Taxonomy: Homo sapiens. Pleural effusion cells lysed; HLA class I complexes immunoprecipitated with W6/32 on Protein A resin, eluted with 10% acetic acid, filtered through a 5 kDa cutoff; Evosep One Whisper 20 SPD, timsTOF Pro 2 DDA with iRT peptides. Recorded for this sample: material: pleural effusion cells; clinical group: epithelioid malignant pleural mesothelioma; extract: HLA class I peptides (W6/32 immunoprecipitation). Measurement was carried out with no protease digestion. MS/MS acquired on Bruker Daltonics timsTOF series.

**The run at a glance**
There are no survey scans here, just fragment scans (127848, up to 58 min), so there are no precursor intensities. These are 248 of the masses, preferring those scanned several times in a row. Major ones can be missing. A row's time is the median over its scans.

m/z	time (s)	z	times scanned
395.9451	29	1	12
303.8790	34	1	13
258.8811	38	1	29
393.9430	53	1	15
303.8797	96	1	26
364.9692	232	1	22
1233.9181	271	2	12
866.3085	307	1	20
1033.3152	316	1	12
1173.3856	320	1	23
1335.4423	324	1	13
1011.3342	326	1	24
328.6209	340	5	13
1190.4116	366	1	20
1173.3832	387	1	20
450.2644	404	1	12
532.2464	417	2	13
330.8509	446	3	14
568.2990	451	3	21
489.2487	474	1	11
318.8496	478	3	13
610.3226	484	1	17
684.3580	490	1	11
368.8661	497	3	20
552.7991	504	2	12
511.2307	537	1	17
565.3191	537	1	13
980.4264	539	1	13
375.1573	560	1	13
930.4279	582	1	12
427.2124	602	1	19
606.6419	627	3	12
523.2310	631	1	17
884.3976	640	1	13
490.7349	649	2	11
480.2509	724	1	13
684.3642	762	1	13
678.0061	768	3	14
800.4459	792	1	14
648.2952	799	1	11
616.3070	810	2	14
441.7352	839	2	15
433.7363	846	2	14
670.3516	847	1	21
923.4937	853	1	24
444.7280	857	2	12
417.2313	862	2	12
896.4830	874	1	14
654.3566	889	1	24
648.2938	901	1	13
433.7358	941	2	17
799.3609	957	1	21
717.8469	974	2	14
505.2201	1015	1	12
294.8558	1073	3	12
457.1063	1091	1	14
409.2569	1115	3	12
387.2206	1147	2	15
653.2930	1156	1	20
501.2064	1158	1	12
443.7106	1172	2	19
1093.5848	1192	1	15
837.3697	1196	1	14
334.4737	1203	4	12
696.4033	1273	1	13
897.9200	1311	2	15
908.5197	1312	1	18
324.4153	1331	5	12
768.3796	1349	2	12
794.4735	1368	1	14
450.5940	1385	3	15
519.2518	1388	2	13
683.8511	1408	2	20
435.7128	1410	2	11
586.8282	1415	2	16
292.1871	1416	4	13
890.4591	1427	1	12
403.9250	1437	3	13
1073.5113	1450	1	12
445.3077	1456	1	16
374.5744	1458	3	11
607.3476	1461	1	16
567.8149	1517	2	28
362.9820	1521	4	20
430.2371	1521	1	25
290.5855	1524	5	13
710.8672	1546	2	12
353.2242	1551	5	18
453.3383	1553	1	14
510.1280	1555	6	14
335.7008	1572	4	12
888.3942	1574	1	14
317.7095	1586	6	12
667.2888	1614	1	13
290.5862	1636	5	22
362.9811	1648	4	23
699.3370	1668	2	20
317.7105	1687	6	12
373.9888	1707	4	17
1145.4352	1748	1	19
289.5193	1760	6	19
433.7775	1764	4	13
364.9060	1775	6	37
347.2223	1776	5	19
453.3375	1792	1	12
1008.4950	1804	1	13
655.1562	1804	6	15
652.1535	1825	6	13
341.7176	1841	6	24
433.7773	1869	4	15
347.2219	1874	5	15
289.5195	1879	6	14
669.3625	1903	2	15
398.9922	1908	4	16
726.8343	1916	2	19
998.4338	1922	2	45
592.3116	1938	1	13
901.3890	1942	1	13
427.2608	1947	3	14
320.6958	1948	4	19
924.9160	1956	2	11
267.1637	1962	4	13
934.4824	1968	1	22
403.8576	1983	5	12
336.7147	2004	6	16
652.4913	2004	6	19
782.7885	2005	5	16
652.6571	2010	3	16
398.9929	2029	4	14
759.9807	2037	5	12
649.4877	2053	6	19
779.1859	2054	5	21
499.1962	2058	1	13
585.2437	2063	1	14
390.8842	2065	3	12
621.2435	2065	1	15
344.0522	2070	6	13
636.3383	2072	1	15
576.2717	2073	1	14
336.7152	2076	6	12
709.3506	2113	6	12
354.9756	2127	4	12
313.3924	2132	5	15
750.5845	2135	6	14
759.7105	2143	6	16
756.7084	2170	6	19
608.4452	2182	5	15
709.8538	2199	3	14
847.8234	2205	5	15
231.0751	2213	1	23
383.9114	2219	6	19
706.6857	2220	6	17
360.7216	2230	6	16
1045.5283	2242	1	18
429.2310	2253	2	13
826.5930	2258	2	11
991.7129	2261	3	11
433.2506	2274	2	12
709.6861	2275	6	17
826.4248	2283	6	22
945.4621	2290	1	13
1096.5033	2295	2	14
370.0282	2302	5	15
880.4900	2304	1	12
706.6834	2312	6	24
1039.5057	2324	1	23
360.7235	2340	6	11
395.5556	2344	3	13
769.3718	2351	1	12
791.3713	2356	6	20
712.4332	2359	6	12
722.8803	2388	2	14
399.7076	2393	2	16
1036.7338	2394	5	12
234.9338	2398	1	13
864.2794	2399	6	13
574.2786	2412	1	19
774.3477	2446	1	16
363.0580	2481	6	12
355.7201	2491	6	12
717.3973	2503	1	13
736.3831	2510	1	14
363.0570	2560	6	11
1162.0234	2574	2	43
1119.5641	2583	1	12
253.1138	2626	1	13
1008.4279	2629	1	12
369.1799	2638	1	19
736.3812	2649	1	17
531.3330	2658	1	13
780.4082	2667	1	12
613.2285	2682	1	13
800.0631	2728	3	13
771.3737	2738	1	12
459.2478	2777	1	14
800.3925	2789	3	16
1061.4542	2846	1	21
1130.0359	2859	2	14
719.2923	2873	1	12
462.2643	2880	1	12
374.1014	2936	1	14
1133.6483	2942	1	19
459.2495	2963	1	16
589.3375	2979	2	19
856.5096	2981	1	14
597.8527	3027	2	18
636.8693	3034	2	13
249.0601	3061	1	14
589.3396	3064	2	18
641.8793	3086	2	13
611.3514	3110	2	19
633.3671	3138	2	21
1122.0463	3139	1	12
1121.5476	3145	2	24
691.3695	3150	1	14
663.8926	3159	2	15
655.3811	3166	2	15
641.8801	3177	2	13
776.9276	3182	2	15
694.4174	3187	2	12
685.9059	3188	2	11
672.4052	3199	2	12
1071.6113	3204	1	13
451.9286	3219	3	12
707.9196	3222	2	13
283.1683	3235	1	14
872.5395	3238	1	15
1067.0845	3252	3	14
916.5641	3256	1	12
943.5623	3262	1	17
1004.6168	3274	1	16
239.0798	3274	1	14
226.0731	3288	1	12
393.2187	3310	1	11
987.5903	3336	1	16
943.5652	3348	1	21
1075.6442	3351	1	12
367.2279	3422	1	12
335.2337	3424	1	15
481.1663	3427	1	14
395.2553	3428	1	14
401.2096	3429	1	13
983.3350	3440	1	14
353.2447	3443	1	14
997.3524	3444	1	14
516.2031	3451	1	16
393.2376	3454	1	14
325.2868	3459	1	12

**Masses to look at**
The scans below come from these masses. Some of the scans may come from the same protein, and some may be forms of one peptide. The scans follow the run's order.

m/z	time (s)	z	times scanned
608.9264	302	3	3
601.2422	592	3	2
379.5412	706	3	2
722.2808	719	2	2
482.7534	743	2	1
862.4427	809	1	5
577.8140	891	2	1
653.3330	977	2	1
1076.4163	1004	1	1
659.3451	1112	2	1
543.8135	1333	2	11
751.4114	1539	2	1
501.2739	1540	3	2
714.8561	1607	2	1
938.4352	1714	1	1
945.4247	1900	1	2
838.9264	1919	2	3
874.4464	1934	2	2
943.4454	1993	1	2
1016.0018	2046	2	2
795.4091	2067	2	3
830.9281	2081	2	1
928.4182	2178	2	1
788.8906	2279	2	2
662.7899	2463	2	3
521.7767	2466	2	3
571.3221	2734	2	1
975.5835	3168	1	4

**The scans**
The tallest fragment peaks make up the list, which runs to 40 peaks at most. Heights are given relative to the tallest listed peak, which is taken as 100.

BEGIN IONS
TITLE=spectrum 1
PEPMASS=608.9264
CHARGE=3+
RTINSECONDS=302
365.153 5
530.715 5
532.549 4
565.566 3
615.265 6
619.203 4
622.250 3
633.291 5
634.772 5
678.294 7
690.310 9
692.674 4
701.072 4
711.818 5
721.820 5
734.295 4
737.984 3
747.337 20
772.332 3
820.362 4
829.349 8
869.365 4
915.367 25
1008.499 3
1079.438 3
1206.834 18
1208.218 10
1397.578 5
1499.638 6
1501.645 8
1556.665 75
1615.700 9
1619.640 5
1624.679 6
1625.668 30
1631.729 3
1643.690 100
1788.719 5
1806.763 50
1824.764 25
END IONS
Assignment: SSRSQSGGYSDRSSGGSY (near certain)
Fragment matches:
* 365.153 = y4-H2O
* 530.715 = y10-H2O^2
* 615.265 = b6-H2O
* 633.291 = b6
* 634.772 = b12^2
* 678.294 = b13^2
* 690.310 = b7
* 721.820 = b14^2
* 747.337 = b8
* 869.365 = y17^2
* 915.367 = y9
* 1499.638 = b15
* 1556.665 = b16
* 1615.700 = a17
* 1625.668 = b17-H2O
* 1643.690 = b17
* 1824.764 = precursor

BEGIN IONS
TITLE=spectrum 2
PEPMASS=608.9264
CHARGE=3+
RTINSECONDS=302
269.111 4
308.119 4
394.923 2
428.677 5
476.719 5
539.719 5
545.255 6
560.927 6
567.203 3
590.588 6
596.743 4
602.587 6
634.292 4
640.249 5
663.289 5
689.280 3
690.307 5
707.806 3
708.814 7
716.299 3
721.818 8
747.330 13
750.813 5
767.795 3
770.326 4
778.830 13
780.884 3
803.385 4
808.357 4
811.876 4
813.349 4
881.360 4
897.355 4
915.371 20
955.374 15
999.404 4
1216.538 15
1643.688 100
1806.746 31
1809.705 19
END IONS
The same precursor as scan 1 and at about the same time. The peaks in common include that scan's b7, b8, b14^2, b17 and y9.
Assignment: SSRSQSGGYSDRSSGGSY (very likely)
Fragment matches:
* 269.111 = y2
* 308.119 = y3-H2O
* 539.719 = y10^2
* 596.743 = y12^2
* 640.249 = y13^2
* 690.307 = b7
* 721.818 = b14^2
* 747.330 = b8
* 770.326 = b16-NH3^2
* 778.830 = b16^2
* 813.349 = b17-H2O^2
* 897.355 = y9-H2O
* 915.371 = y9
* 1643.688 = b17

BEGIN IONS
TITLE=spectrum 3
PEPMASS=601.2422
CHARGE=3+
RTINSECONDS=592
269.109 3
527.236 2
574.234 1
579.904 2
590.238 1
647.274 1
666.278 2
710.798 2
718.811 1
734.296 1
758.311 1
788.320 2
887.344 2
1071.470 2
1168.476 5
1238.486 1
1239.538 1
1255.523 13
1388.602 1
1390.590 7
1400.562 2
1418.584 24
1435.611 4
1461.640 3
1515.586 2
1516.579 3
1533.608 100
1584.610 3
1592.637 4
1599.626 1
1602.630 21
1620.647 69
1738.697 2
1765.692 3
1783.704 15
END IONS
Assignment: SDRSSGGSYRDSYDSY (near certain)
Fragment matches:
* 269.109 = y2
* 527.236 = b10^2
* 590.238 = b6
* 647.274 = b7
* 734.296 = b8
* 758.311 = b14-H2O^2
* 887.344 = y7-H2O
* 1168.476 = b11
* 1238.486 = b12-NH3
* 1255.523 = b12
* 1390.590 = a13
* 1400.562 = b13-H2O
* 1418.584 = b13
* 1515.586 = b14-H2O
* 1516.579 = b14-NH3
* 1533.608 = b14
* 1592.637 = a15
* 1599.626 = y14
* 1602.630 = b15-H2O
* 1620.647 = b15

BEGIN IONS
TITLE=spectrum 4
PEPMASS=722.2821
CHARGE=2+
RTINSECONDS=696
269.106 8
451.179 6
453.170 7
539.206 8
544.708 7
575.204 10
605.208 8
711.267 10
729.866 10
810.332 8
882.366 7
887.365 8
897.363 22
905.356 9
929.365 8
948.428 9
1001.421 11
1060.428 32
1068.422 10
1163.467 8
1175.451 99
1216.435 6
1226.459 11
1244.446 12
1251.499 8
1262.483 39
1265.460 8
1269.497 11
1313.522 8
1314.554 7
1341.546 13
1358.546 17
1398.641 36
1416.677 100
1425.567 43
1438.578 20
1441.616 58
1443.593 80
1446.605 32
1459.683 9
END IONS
Against scan 3, this peptide measures about 358.16 Da lighter. Moved by the same mass: that scan's b11 to 810.332 (b8 here), b12 to 897.363 (b9 here), b13 to 1060.428 (b10 here), b14 to 1175.451 (b11 here), b15 to 1262.483 (b12 here).
Assignment: SSGGSYRDSYDSY (near certain)
Fragment matches:
* 539.206 = b6
* 810.332 = b8
* 897.363 = b9
* 905.356 = y7
* 1060.428 = b10
* 1068.422 = y8
* 1175.451 = b11
* 1262.483 = b12
* 1269.497 = y11

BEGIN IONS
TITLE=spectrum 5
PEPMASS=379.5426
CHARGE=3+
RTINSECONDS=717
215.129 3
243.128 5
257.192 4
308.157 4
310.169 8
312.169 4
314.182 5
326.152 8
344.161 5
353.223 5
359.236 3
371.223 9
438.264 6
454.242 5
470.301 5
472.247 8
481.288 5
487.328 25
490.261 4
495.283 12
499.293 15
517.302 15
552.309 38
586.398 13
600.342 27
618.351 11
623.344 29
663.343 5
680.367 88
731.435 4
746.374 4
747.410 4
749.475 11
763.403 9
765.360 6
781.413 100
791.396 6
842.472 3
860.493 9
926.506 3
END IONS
Assignment: IEITGAGGKKY (near certain)
Fragment matches:
* 215.129 = a2
* 243.128 = b2
* 257.192 = int KK
* 310.169 = y2
* 312.169 = y6^2
* 314.182 = int AGGK
* 438.264 = y3
* 495.283 = y4
* 552.309 = y5
* 623.344 = y6
* 663.343 = y7-NH3
* 680.367 = y7
* 763.403 = y8-H2O
* 781.413 = y8

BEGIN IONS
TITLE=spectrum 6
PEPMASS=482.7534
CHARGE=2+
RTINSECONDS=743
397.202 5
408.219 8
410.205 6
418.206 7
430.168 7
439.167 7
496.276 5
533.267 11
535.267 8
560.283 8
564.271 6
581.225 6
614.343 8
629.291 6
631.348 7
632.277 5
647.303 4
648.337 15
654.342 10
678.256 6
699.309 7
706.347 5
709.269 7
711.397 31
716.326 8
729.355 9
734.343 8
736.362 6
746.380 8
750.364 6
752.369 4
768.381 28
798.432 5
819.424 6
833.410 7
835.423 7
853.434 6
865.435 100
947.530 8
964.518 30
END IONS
Assignment: VPNKGYSSL (near certain)
Fragment matches:
* 560.283 = int PNKGY
* 647.303 = int PNKGYS
* 654.342 = y6
* 729.355 = b7-NH3
* 746.380 = b7
* 750.364 = y7-H2O
* 768.381 = y7
* 833.410 = b8
* 865.435 = y8

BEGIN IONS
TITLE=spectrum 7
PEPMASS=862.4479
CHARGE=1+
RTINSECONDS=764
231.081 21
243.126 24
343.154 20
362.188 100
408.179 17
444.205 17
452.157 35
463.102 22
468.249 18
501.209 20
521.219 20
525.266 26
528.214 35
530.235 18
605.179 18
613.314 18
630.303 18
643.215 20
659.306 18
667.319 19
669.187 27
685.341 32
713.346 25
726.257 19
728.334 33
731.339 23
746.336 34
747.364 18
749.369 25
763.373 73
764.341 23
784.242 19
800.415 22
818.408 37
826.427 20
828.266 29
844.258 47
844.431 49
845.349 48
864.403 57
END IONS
Assignment: VPASSTSTL (very likely)
Fragment matches:
* 525.266 = b6-H2O
* 630.303 = b7
* 713.346 = b8-H2O
* 731.339 = b8
* 763.373 = y8
* 844.431 = precursor-H2O

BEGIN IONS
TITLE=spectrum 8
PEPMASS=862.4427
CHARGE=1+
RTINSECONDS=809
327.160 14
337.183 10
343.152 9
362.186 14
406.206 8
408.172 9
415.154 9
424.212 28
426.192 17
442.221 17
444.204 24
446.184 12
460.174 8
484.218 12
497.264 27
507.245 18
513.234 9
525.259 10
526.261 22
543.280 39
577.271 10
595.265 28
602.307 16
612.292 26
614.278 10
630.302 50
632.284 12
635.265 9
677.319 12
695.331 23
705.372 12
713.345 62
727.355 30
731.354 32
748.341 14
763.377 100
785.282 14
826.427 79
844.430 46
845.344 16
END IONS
Same precursor as scan 7. Shared peaks include scan 7's b7, b8 and y8.
Assignment: VPASSTSTL (near certain)
Fragment matches:
* 337.183 = b4-H2O
* 424.212 = b5-H2O
* 442.221 = b5
* 444.204 = int PASST
* 525.259 = b6-H2O
* 543.280 = b6
* 577.271 = y6-H2O
* 602.307 = a7
* 612.292 = b7-H2O
* 630.302 = b7
* 713.345 = b8-H2O
* 731.354 = b8
* 763.377 = y8
* 844.430 = precursor-H2O

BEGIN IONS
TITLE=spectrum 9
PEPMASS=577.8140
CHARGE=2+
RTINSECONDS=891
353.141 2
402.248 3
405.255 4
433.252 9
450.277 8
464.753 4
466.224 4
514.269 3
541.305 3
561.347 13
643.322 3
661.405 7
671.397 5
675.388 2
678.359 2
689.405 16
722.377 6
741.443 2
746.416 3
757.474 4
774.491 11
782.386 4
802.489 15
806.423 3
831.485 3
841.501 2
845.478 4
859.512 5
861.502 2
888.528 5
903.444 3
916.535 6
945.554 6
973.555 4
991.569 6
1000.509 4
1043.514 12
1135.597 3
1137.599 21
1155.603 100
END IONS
Assignment: RYIKQLGGGY (near certain)
Fragment matches:
* 353.141 = y4
* 405.255 = a3
* 433.252 = b3
* 466.224 = y5
* 561.347 = b4
* 661.405 = a5
* 671.397 = b5-H2O
* 689.405 = b5
* 722.377 = y7
* 774.491 = a6
* 802.489 = b6
* 841.501 = b7-H2O
* 859.512 = b7
* 888.528 = a8
* 916.535 = b8
* 945.554 = a9
* 973.555 = b9

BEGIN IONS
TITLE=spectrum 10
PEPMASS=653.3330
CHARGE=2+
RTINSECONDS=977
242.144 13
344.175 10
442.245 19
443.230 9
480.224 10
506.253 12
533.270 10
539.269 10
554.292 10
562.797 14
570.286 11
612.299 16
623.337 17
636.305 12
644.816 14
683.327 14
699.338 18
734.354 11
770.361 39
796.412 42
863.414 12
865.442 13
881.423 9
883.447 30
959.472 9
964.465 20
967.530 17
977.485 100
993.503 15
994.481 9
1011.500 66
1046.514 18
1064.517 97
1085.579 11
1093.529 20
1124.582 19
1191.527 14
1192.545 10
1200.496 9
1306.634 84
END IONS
Assignment: IQSPQEKEALY (near certain)
Fragment matches:
* 242.144 = b2
* 506.253 = b9^2
* 554.292 = b5
* 562.797 = b10^2
* 612.299 = int PQEKE
* 623.337 = y5
* 644.816 = precursor-NH3^2
* 683.327 = b6
* 734.354 = y6-H2O
* 863.414 = y7-NH3
* 959.472 = y8-H2O
* 977.485 = y8
* 993.503 = b9-H2O
* 994.481 = b9-NH3
* 1011.500 = b9
* 1046.514 = y9-H2O
* 1064.517 = y9
* 1124.582 = b10

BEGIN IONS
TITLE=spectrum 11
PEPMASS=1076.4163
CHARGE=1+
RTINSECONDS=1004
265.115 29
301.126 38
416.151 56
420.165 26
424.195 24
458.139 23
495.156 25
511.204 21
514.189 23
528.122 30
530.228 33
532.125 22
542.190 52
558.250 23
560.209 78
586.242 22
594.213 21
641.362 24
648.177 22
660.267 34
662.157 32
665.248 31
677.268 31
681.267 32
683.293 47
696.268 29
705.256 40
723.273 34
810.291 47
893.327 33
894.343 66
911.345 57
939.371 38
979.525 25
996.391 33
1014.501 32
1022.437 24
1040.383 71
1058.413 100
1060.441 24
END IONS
Assignment: HYDGSYSTF (near certain)
Fragment matches:
* 301.126 = b2
* 416.151 = b3
* 542.190 = b5-H2O
* 560.209 = b5
* 586.242 = y5-H2O
* 705.256 = b6-H2O
* 723.273 = b6
* 810.291 = b7
* 893.327 = b8-H2O
* 911.345 = b8
* 939.371 = y8
* 1058.413 = precursor-H2O

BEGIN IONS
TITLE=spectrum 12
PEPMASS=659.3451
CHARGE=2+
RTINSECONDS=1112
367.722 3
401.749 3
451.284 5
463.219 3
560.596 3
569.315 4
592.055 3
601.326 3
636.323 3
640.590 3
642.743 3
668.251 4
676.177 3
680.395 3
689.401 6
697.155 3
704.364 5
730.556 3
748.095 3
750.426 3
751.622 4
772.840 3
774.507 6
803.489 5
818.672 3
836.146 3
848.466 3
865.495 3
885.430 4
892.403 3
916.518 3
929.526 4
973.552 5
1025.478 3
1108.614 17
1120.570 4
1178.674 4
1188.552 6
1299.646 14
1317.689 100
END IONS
Against scan 9, the neutral mass is about 163.06 Da heavier. Recurring here: that scan's b5, b8 and b9. Shifted by that mass: scan 9's y7 to 885.430 (y8 here).
Assignment: RYIKQLGGGYY (very likely)
Fragment matches:
* 401.749 = b6^2
* 689.401 = b5
* 885.430 = y8
* 916.518 = b8
* 973.552 = b9
* 1317.689 = precursor

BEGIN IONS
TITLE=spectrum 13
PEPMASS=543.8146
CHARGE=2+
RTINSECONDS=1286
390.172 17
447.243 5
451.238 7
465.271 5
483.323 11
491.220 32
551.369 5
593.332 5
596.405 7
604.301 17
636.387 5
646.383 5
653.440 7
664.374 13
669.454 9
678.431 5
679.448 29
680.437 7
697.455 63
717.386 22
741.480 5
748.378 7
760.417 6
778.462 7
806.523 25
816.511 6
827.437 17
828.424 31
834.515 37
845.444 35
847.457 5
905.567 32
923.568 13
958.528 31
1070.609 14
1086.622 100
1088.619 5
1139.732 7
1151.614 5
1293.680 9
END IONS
Assignment: KLQLITHAY (near certain)
Fragment matches:
* 390.172 = y3
* 465.271 = int LITH
* 483.323 = b4
* 491.220 = y4
* 596.405 = b5
* 604.301 = y5
* 669.454 = a6
* 679.448 = b6-H2O
* 680.437 = b6-NH3
* 697.455 = b6
* 717.386 = y6
* 806.523 = a7
* 816.511 = b7-H2O
* 827.437 = y7-H2O
* 828.424 = y7-NH3
* 834.515 = b7
* 845.444 = y7
* 958.528 = y8
* 1086.622 = precursor

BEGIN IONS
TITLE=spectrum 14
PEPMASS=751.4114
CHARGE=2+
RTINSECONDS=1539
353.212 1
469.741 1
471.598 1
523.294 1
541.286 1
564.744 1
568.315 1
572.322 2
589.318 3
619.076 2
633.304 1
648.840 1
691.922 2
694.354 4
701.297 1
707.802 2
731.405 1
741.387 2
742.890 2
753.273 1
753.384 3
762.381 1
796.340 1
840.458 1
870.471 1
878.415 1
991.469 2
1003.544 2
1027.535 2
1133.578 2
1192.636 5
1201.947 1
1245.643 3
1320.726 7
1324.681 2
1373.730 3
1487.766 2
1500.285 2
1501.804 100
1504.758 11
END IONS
Assignment: KQIEYRNLFKY (very likely)
Fragment matches:
* 353.212 = b3-NH3
* 523.294 = b8^2
* 742.890 = precursor-NH3^2
* 840.458 = y6
* 1003.544 = y7
* 1027.535 = b8-H2O
* 1192.636 = b9
* 1245.643 = y9
* 1320.726 = b10
* 1373.730 = y10
* 1501.804 = precursor

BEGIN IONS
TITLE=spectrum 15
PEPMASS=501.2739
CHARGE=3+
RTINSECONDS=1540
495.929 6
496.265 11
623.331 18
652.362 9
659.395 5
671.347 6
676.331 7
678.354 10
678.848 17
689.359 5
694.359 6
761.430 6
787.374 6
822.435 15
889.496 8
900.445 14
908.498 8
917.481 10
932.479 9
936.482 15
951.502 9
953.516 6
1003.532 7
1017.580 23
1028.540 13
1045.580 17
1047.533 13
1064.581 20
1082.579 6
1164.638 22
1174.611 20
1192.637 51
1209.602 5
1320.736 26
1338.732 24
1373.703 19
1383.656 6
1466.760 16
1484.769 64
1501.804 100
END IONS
Same neutral mass as scan 14, in a different charge state and at about the same time. Shared peaks include scan 14's b9, b10, y7 and y10.
Assignment: KQIEYRNLFKY (near certain)
Fragment matches:
* 623.331 = y9^2
* 652.362 = b10-NH3^2
* 678.354 = y10-H2O^2
* 678.848 = y10-NH3^2
* 932.479 = b7
* 1003.532 = y7
* 1017.580 = a8
* 1028.540 = b8-NH3
* 1045.580 = b8
* 1164.638 = a9
* 1192.637 = b9
* 1320.736 = b10
* 1373.703 = y10
* 1501.804 = precursor

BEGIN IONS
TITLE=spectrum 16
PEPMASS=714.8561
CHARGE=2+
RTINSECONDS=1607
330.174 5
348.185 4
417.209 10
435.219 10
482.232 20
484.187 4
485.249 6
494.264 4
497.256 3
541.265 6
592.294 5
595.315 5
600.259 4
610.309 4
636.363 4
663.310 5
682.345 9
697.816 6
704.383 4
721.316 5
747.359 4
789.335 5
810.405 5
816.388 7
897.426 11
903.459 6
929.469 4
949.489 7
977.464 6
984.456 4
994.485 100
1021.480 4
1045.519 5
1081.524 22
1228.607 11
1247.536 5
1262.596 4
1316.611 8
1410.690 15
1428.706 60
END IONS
Assignment: LSFSPSQSLPASHA (near certain)
Fragment matches:
* 330.174 = b3-H2O
* 348.185 = b3
* 417.209 = b4-H2O
* 435.219 = b4
* 482.232 = y5
* 541.265 = y11^2
* 595.315 = y6
* 610.309 = int PSQSLP
* 682.345 = y7
* 747.359 = b7
* 810.405 = y8
* 816.388 = b8-H2O
* 897.426 = y9
* 929.469 = b9-H2O
* 977.464 = y10-NH3
* 994.485 = y10
* 1081.524 = y11
* 1428.706 = precursor

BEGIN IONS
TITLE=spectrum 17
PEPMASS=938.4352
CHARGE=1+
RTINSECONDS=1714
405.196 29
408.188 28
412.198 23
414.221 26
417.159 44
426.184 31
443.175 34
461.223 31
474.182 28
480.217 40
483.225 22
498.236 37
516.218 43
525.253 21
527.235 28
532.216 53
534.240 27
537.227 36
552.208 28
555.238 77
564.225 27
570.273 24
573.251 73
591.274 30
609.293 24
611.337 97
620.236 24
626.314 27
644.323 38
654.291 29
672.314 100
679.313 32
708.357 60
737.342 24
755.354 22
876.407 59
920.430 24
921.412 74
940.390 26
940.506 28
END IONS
Assignment: TEVGEGVTF (near certain)
Fragment matches:
* 498.236 = b5-H2O
* 516.218 = b5
* 534.240 = y5-H2O
* 555.238 = b6-H2O
* 573.251 = b6
* 591.274 = y6-H2O
* 609.293 = y6
* 644.323 = a7
* 654.291 = b7-H2O
* 672.314 = b7
* 708.357 = y7
* 755.354 = b8-H2O
* 920.430 = precursor-H2O
* 921.412 = precursor-NH3

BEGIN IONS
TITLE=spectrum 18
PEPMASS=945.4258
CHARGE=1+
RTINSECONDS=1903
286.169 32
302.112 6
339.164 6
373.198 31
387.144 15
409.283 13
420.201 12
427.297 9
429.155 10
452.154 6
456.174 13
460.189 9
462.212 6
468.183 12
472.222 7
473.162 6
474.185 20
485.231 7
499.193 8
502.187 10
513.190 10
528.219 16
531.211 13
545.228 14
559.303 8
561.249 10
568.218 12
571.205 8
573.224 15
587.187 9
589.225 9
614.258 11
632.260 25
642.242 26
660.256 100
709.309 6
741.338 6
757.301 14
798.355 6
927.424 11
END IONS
Assignment: AEADWSPGL (near certain)
Fragment matches:
* 286.169 = y3
* 302.112 = int DW
* 373.198 = y4
* 387.144 = b4
* 502.187 = int EADW
* 545.228 = a5
* 573.224 = b5
* 632.260 = a6
* 642.242 = b6-H2O
* 660.256 = b6
* 757.301 = b7
* 927.424 = precursor-H2O

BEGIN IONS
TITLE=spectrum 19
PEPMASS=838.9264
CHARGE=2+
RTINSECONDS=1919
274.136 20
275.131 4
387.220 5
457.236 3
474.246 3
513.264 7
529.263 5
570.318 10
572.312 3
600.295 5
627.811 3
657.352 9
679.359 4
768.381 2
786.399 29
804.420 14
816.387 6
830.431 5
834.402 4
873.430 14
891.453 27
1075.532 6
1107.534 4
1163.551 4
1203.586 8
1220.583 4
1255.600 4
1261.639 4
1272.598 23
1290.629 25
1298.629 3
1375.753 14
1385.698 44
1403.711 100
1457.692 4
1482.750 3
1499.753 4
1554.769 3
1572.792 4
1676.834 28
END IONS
Assignment: NKVDLSFSPSQSLPAS (near certain)
Fragment matches:
* 274.136 = y3
* 387.220 = y4
* 457.236 = b4
* 474.246 = y5
* 513.264 = int PSQSL
* 529.263 = b10-H2O^2
* 570.318 = b5
* 657.352 = b6
* 768.381 = y8-H2O
* 786.399 = y8
* 804.420 = b7
* 873.430 = y9
* 891.453 = b8
* 1075.532 = b10
* 1107.534 = y11
* 1203.586 = b11
* 1220.583 = y12
* 1272.598 = b12-H2O
* 1290.629 = b12
* 1385.698 = b13-H2O
* 1403.711 = b13
* 1482.750 = b14-H2O
* 1554.769 = b15-NH3
* 1676.834 = precursor

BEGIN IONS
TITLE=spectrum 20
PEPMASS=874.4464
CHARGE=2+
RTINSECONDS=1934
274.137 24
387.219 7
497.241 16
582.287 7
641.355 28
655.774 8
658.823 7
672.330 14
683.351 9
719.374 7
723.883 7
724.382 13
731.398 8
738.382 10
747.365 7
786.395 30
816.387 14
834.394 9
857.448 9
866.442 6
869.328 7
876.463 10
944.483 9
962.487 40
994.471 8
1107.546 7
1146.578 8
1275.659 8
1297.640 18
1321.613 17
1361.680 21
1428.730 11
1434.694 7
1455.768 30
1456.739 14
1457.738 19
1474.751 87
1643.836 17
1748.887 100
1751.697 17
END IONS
Against scan 19, this peptide measures about 71.04 Da heavier. The peaks in common include scan 19's y3, y4, y8 and y11. Shifted by that mass: that scan's b5 to 641.355 (b6 here), b8 to 962.487 (b9 here), b10 to 1146.578 (b11 here), b12 to 1361.680 (b13 here), b13 to 1474.751 (b14 here).
Assignment: ANKVDLSFSPSQSLPAS (very likely)
Fragment matches:
* 274.137 = y3
* 387.219 = y4
* 641.355 = b6
* 672.330 = y7-NH3
* 786.395 = y8
* 857.448 = b8-H2O
* 944.483 = b9-H2O
* 962.487 = b9
* 1107.546 = y11
* 1146.578 = b11
* 1361.680 = b13
* 1434.694 = y14
* 1456.739 = b14-H2O
* 1457.738 = b14-NH3
* 1474.751 = b14

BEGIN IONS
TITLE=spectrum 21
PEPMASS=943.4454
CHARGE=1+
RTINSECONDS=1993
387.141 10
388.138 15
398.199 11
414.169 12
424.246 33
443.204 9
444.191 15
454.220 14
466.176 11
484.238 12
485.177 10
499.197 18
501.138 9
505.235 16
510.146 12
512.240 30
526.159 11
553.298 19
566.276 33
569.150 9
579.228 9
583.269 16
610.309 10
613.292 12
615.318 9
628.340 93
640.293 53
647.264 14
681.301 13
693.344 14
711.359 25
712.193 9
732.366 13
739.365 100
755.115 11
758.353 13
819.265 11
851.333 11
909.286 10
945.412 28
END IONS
Assignment: GEEPVAGVW (near certain)
Fragment matches:
* 484.238 = a5
* 512.240 = b5
* 583.269 = b6
* 628.340 = y6
* 640.293 = b7
* 711.359 = a8
* 739.365 = b8

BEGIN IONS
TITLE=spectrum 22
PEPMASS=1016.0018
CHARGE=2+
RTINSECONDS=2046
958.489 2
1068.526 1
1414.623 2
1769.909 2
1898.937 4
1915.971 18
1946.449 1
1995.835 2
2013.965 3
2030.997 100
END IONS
Assignment: DPKGNRIAQWQSFQLEGG (toss-up)
Fragment matches:
* 958.489 = y17^2
* 1769.909 = b15
* 1898.937 = b16
* 1915.971 = y17
* 2030.997 = precursor

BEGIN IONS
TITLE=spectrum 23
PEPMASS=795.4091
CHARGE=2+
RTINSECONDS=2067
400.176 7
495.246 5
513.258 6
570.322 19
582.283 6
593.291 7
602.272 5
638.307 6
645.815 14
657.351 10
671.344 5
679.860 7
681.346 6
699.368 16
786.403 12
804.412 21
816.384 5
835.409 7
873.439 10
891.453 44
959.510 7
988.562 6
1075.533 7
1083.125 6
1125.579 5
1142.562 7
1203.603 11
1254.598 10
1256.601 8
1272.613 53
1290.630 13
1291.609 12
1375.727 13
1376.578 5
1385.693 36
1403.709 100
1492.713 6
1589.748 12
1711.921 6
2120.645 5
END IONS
Against scan 19, this peptide measures about 87.03 Da lighter. Shared peaks include scan 19's b5, b6, b7, b8, b10, b11, b12 and b13. Shifted by that mass: that scan's y8 to 699.368 (y7 here), y9 to 786.403 (y8 here).
Assignment: NKVDLSFSPSQSLPA (near certain)
Fragment matches:
* 400.176 = int SPSQ
* 513.258 = int PSQSL
* 570.322 = b5
* 593.291 = b11-H2O^2
* 645.815 = b12^2
* 657.351 = b6
* 681.346 = y7-H2O
* 699.368 = y7
* 786.403 = y8
* 804.412 = b7
* 873.439 = b8-H2O
* 891.453 = b8
* 1075.533 = b10
* 1203.603 = b11
* 1272.613 = b12-H2O
* 1290.630 = b12
* 1375.727 = a13
* 1385.693 = b13-H2O
* 1403.709 = b13

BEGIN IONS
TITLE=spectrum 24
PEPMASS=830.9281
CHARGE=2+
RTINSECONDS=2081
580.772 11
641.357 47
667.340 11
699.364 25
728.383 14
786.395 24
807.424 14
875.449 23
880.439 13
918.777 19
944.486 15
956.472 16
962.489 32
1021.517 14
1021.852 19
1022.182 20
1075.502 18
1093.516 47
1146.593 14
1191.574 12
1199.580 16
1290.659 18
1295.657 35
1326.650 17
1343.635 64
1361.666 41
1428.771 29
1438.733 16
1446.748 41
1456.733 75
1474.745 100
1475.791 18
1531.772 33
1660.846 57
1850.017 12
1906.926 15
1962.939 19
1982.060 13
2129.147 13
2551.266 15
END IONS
Compared with scan 23, this peptide measures about 71.04 Da heavier. Recurring here: scan 23's y7 and y8. Moved by the same mass: scan 23's b5 to 641.357 (b6 here), b6 to 728.383 (b7 here), b7 to 875.449 (b8 here), b8 to 962.489 (b9 here), b12 to 1361.666 (b13 here).
Assignment: ANKVDLSFSPSQSLPA (near certain)
Fragment matches:
* 641.357 = b6
* 699.364 = y7
* 728.383 = b7
* 786.395 = y8
* 875.449 = b8
* 944.486 = b9-H2O
* 962.489 = b9
* 1343.635 = b13-H2O
* 1361.666 = b13
* 1446.748 = a14
* 1456.733 = b14-H2O
* 1474.745 = b14
* 1660.846 = precursor

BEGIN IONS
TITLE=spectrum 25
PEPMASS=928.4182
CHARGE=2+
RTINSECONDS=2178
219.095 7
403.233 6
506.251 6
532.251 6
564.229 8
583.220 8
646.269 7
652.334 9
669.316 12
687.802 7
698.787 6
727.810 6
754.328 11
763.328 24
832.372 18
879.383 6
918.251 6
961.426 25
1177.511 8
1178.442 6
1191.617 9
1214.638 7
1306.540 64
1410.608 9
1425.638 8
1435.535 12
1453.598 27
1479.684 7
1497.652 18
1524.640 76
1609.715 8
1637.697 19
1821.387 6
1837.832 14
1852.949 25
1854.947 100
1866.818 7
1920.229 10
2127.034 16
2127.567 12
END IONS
Assignment: KVYDYYETDEFAIAE (near certain)
Fragment matches:
* 219.095 = y2
* 403.233 = int FAIA
* 506.251 = b4
* 532.251 = y5-H2O
* 669.316 = b5
* 754.328 = b12-NH3^2
* 832.372 = b6
* 961.426 = b7
* 1177.511 = b9
* 1306.540 = b10
* 1435.535 = b11-H2O
* 1453.598 = b11
* 1524.640 = b12
* 1609.715 = a13
* 1637.697 = b13

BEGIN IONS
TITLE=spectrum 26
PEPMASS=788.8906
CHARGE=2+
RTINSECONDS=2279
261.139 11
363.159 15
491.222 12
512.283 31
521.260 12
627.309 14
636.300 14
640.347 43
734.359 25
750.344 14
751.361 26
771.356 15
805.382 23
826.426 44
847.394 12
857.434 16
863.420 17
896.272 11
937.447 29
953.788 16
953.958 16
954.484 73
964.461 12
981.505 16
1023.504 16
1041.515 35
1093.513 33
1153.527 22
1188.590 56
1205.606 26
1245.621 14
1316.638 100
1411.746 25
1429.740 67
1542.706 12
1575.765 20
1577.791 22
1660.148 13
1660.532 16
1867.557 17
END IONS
Assignment: GNRIAQWQSFQLE (near certain)
Fragment matches:
* 261.139 = y2
* 363.159 = int QSF
* 491.222 = int QSFQ
* 512.283 = b5
* 521.260 = b9^2
* 640.347 = b6
* 751.361 = y6
* 826.426 = b7
* 937.447 = y7
* 954.484 = b8
* 1023.504 = b9-H2O
* 1041.515 = b9
* 1188.590 = b10
* 1316.638 = b11
* 1411.746 = b12-H2O
* 1429.740 = b12

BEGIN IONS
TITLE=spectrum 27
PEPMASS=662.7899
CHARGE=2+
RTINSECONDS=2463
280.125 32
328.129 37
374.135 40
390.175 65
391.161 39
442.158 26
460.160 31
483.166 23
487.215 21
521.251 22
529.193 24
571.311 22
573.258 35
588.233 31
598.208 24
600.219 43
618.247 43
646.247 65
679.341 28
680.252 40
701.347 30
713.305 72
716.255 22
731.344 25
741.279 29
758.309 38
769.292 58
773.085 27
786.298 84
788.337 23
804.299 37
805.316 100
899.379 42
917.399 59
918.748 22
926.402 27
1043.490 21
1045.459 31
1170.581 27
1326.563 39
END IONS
Assignment: SEQDWSAIQNF (near certain)
Fragment matches:
* 280.125 = y2
* 390.175 = y3-H2O
* 391.161 = y3-NH3
* 442.158 = b4-H2O
* 460.160 = b4
* 521.251 = y4
* 618.247 = a5
* 646.247 = b5
* 679.341 = y6
* 716.255 = b6-NH3
* 786.298 = b7-H2O
* 804.299 = b7
* 899.379 = b8-H2O
* 917.399 = b8
* 1045.459 = b9

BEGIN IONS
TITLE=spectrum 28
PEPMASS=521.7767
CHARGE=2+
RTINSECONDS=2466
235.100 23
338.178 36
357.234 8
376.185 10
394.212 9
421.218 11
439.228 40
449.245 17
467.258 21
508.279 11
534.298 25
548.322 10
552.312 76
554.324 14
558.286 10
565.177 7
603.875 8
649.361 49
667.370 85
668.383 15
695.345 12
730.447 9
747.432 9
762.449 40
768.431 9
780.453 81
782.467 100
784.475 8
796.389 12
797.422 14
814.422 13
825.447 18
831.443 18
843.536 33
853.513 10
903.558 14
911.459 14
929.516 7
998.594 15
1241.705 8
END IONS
Assignment: DFITVHTPL (near certain)
Fragment matches:
* 235.100 = a2
* 338.178 = int TVH
* 376.185 = b3
* 439.228 = int TVHT
* 449.245 = y4-H2O
* 467.258 = y4
* 548.322 = y5-H2O
* 558.286 = b5-H2O
* 649.361 = y6-H2O
* 667.370 = y6
* 668.383 = y6 iso1
* 695.345 = b6-H2O
* 762.449 = y7-H2O
* 780.453 = y7
* 796.389 = b7-H2O
* 814.422 = b7
* 911.459 = b8

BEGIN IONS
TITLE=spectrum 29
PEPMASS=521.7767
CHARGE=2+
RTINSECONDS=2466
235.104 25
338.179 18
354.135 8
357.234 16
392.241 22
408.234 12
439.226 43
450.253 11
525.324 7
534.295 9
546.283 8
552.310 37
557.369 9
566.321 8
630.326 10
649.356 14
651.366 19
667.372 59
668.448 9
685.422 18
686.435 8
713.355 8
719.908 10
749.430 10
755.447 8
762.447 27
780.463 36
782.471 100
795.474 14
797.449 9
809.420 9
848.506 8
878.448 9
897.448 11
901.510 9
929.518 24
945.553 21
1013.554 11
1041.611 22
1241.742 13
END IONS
Assignment: DFITVHTPL (near certain)
Fragment matches:
* 235.104 = a2
* 338.179 = int TVH
* 439.226 = int TVHT
* 566.321 = y5
* 649.356 = y6-H2O
* 667.372 = y6
* 713.355 = b6
* 762.447 = y7-H2O
* 780.463 = y7

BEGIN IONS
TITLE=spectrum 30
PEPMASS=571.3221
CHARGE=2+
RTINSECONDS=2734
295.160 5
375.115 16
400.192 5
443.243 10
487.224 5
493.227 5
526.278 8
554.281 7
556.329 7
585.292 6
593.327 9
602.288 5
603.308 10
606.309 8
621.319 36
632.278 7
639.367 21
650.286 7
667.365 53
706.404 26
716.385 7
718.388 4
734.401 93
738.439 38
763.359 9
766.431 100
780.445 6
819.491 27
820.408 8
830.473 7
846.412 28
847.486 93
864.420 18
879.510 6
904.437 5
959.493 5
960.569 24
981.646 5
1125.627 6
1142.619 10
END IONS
Assignment: VYLNMILLY (likely); or KYSELIILY (long shot)
Different peptides fit this precursor.
Fragment matches (first sequence):
* 593.327 = a5
* 603.308 = b5-H2O
* 621.319 = b5
* 706.404 = a6
* 716.385 = b6-H2O
* 734.401 = b6
* 766.431 = y6
* 819.491 = a7
* 830.473 = b7-NH3
* 847.486 = b7
* 879.510 = y7
* 960.569 = b8

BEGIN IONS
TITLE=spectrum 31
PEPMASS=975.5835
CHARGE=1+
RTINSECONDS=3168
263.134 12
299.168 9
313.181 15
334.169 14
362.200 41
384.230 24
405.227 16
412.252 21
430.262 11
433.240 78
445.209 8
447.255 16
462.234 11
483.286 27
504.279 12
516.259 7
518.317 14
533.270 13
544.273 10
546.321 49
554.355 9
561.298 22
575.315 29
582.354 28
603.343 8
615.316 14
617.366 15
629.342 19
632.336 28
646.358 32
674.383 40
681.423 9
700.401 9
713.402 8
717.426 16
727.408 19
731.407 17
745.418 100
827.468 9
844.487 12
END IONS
Assignment: VYVAIQAVL (near certain)
Fragment matches:
* 263.134 = b2
* 299.168 = int QAV
* 313.181 = int AIQ
* 334.169 = int YVA
* 362.200 = b3
* 412.252 = y4-H2O
* 430.262 = y4
* 433.240 = b4
* 447.255 = int YVAI
* 546.321 = b5
* 674.383 = b6
* 717.426 = a7
* 727.408 = b7-H2O
* 745.418 = b7
* 827.468 = b8-NH3
* 844.487 = b8

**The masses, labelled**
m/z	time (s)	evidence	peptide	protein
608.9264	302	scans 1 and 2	SSRSQSGGYSDRSSGGSY	CIRBP
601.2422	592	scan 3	SDRSSGGSYRDSYDSY	CIRBP
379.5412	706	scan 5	IEITGAGGKKY	SAMHD1
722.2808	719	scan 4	SSGGSYRDSYDSY	CIRBP
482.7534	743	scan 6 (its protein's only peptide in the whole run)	VPNKGYSSL	FAM219A (rests on one peptide)
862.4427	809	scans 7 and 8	VPASSTSTL	CDK12
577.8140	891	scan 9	RYIKQLGGGY	SAMHD1
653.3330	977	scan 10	IQSPQEKEALY	GGA2
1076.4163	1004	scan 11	HYDGSYSTF	A2M
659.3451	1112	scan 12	RYIKQLGGGYY	SAMHD1
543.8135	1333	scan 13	KLQLITHAY	AVL9
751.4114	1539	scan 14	KQIEYRNLFKY	SAMHD1
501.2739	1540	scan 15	KQIEYRNLFKY	SAMHD1
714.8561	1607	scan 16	LSFSPSQSLPASHA	A2M
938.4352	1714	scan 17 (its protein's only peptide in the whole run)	TEVGEGVTF	IPO11 (rests on one peptide)
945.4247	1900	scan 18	AEADWSPGL	SAMHD1
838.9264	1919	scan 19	NKVDLSFSPSQSLPAS	A2M
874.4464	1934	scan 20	ANKVDLSFSPSQSLPAS	A2M
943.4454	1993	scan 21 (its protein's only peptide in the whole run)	GEEPVAGVW	GRWD1 (rests on one peptide)
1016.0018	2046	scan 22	DPKGNRIAQWQSFQLEGG (uncertain)	A2M, if the peptide is right
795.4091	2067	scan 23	NKVDLSFSPSQSLPA	A2M
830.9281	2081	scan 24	ANKVDLSFSPSQSLPA	A2M
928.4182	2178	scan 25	KVYDYYETDEFAIAE	A2M
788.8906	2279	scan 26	GNRIAQWQSFQLE	A2M
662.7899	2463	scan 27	SEQDWSAIQNF	GGA2
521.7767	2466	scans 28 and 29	DFITVHTPL	PHGDH
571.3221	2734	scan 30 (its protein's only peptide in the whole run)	VYLNMILLY (uncertain)	DOLK, if the peptide is right (rests on one peptide)
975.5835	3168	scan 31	VYVAIQAVL	ACTR2

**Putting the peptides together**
- Scans 1, 2, 3 and 4: 3 peptides of Cold-inducible RNA-binding protein (CIRBP, Q14011). These scans cover residues 143-167 of its 172 residues.
- Scans 5, 9, 12, 14, 15 and 18: 5 peptides of Deoxynucleoside triphosphate triphosphohydrolase SAMHD1 (SAMHD1, Q9Y3Z3). These scans cover residues 28-36, 145-155, 397-407 and 446-456 of its 626 residues.
- Scans 10 and 27: 2 peptides of ADP-ribosylation factor-binding protein GGA2 (GGA2, Q9UJY4). These scans cover residues 39-49 and 71-81 of its 613 residues.
- Scans 11, 16, 19, 20, 23, 24, 25 and 26: 8 peptides of Alpha-2-macroglobulin (A2M, P01023). These scans cover residues 172-184, 565-583, 1020-1028 and 1448-1462 of its 1474 residues. Scan 22 may belong here too.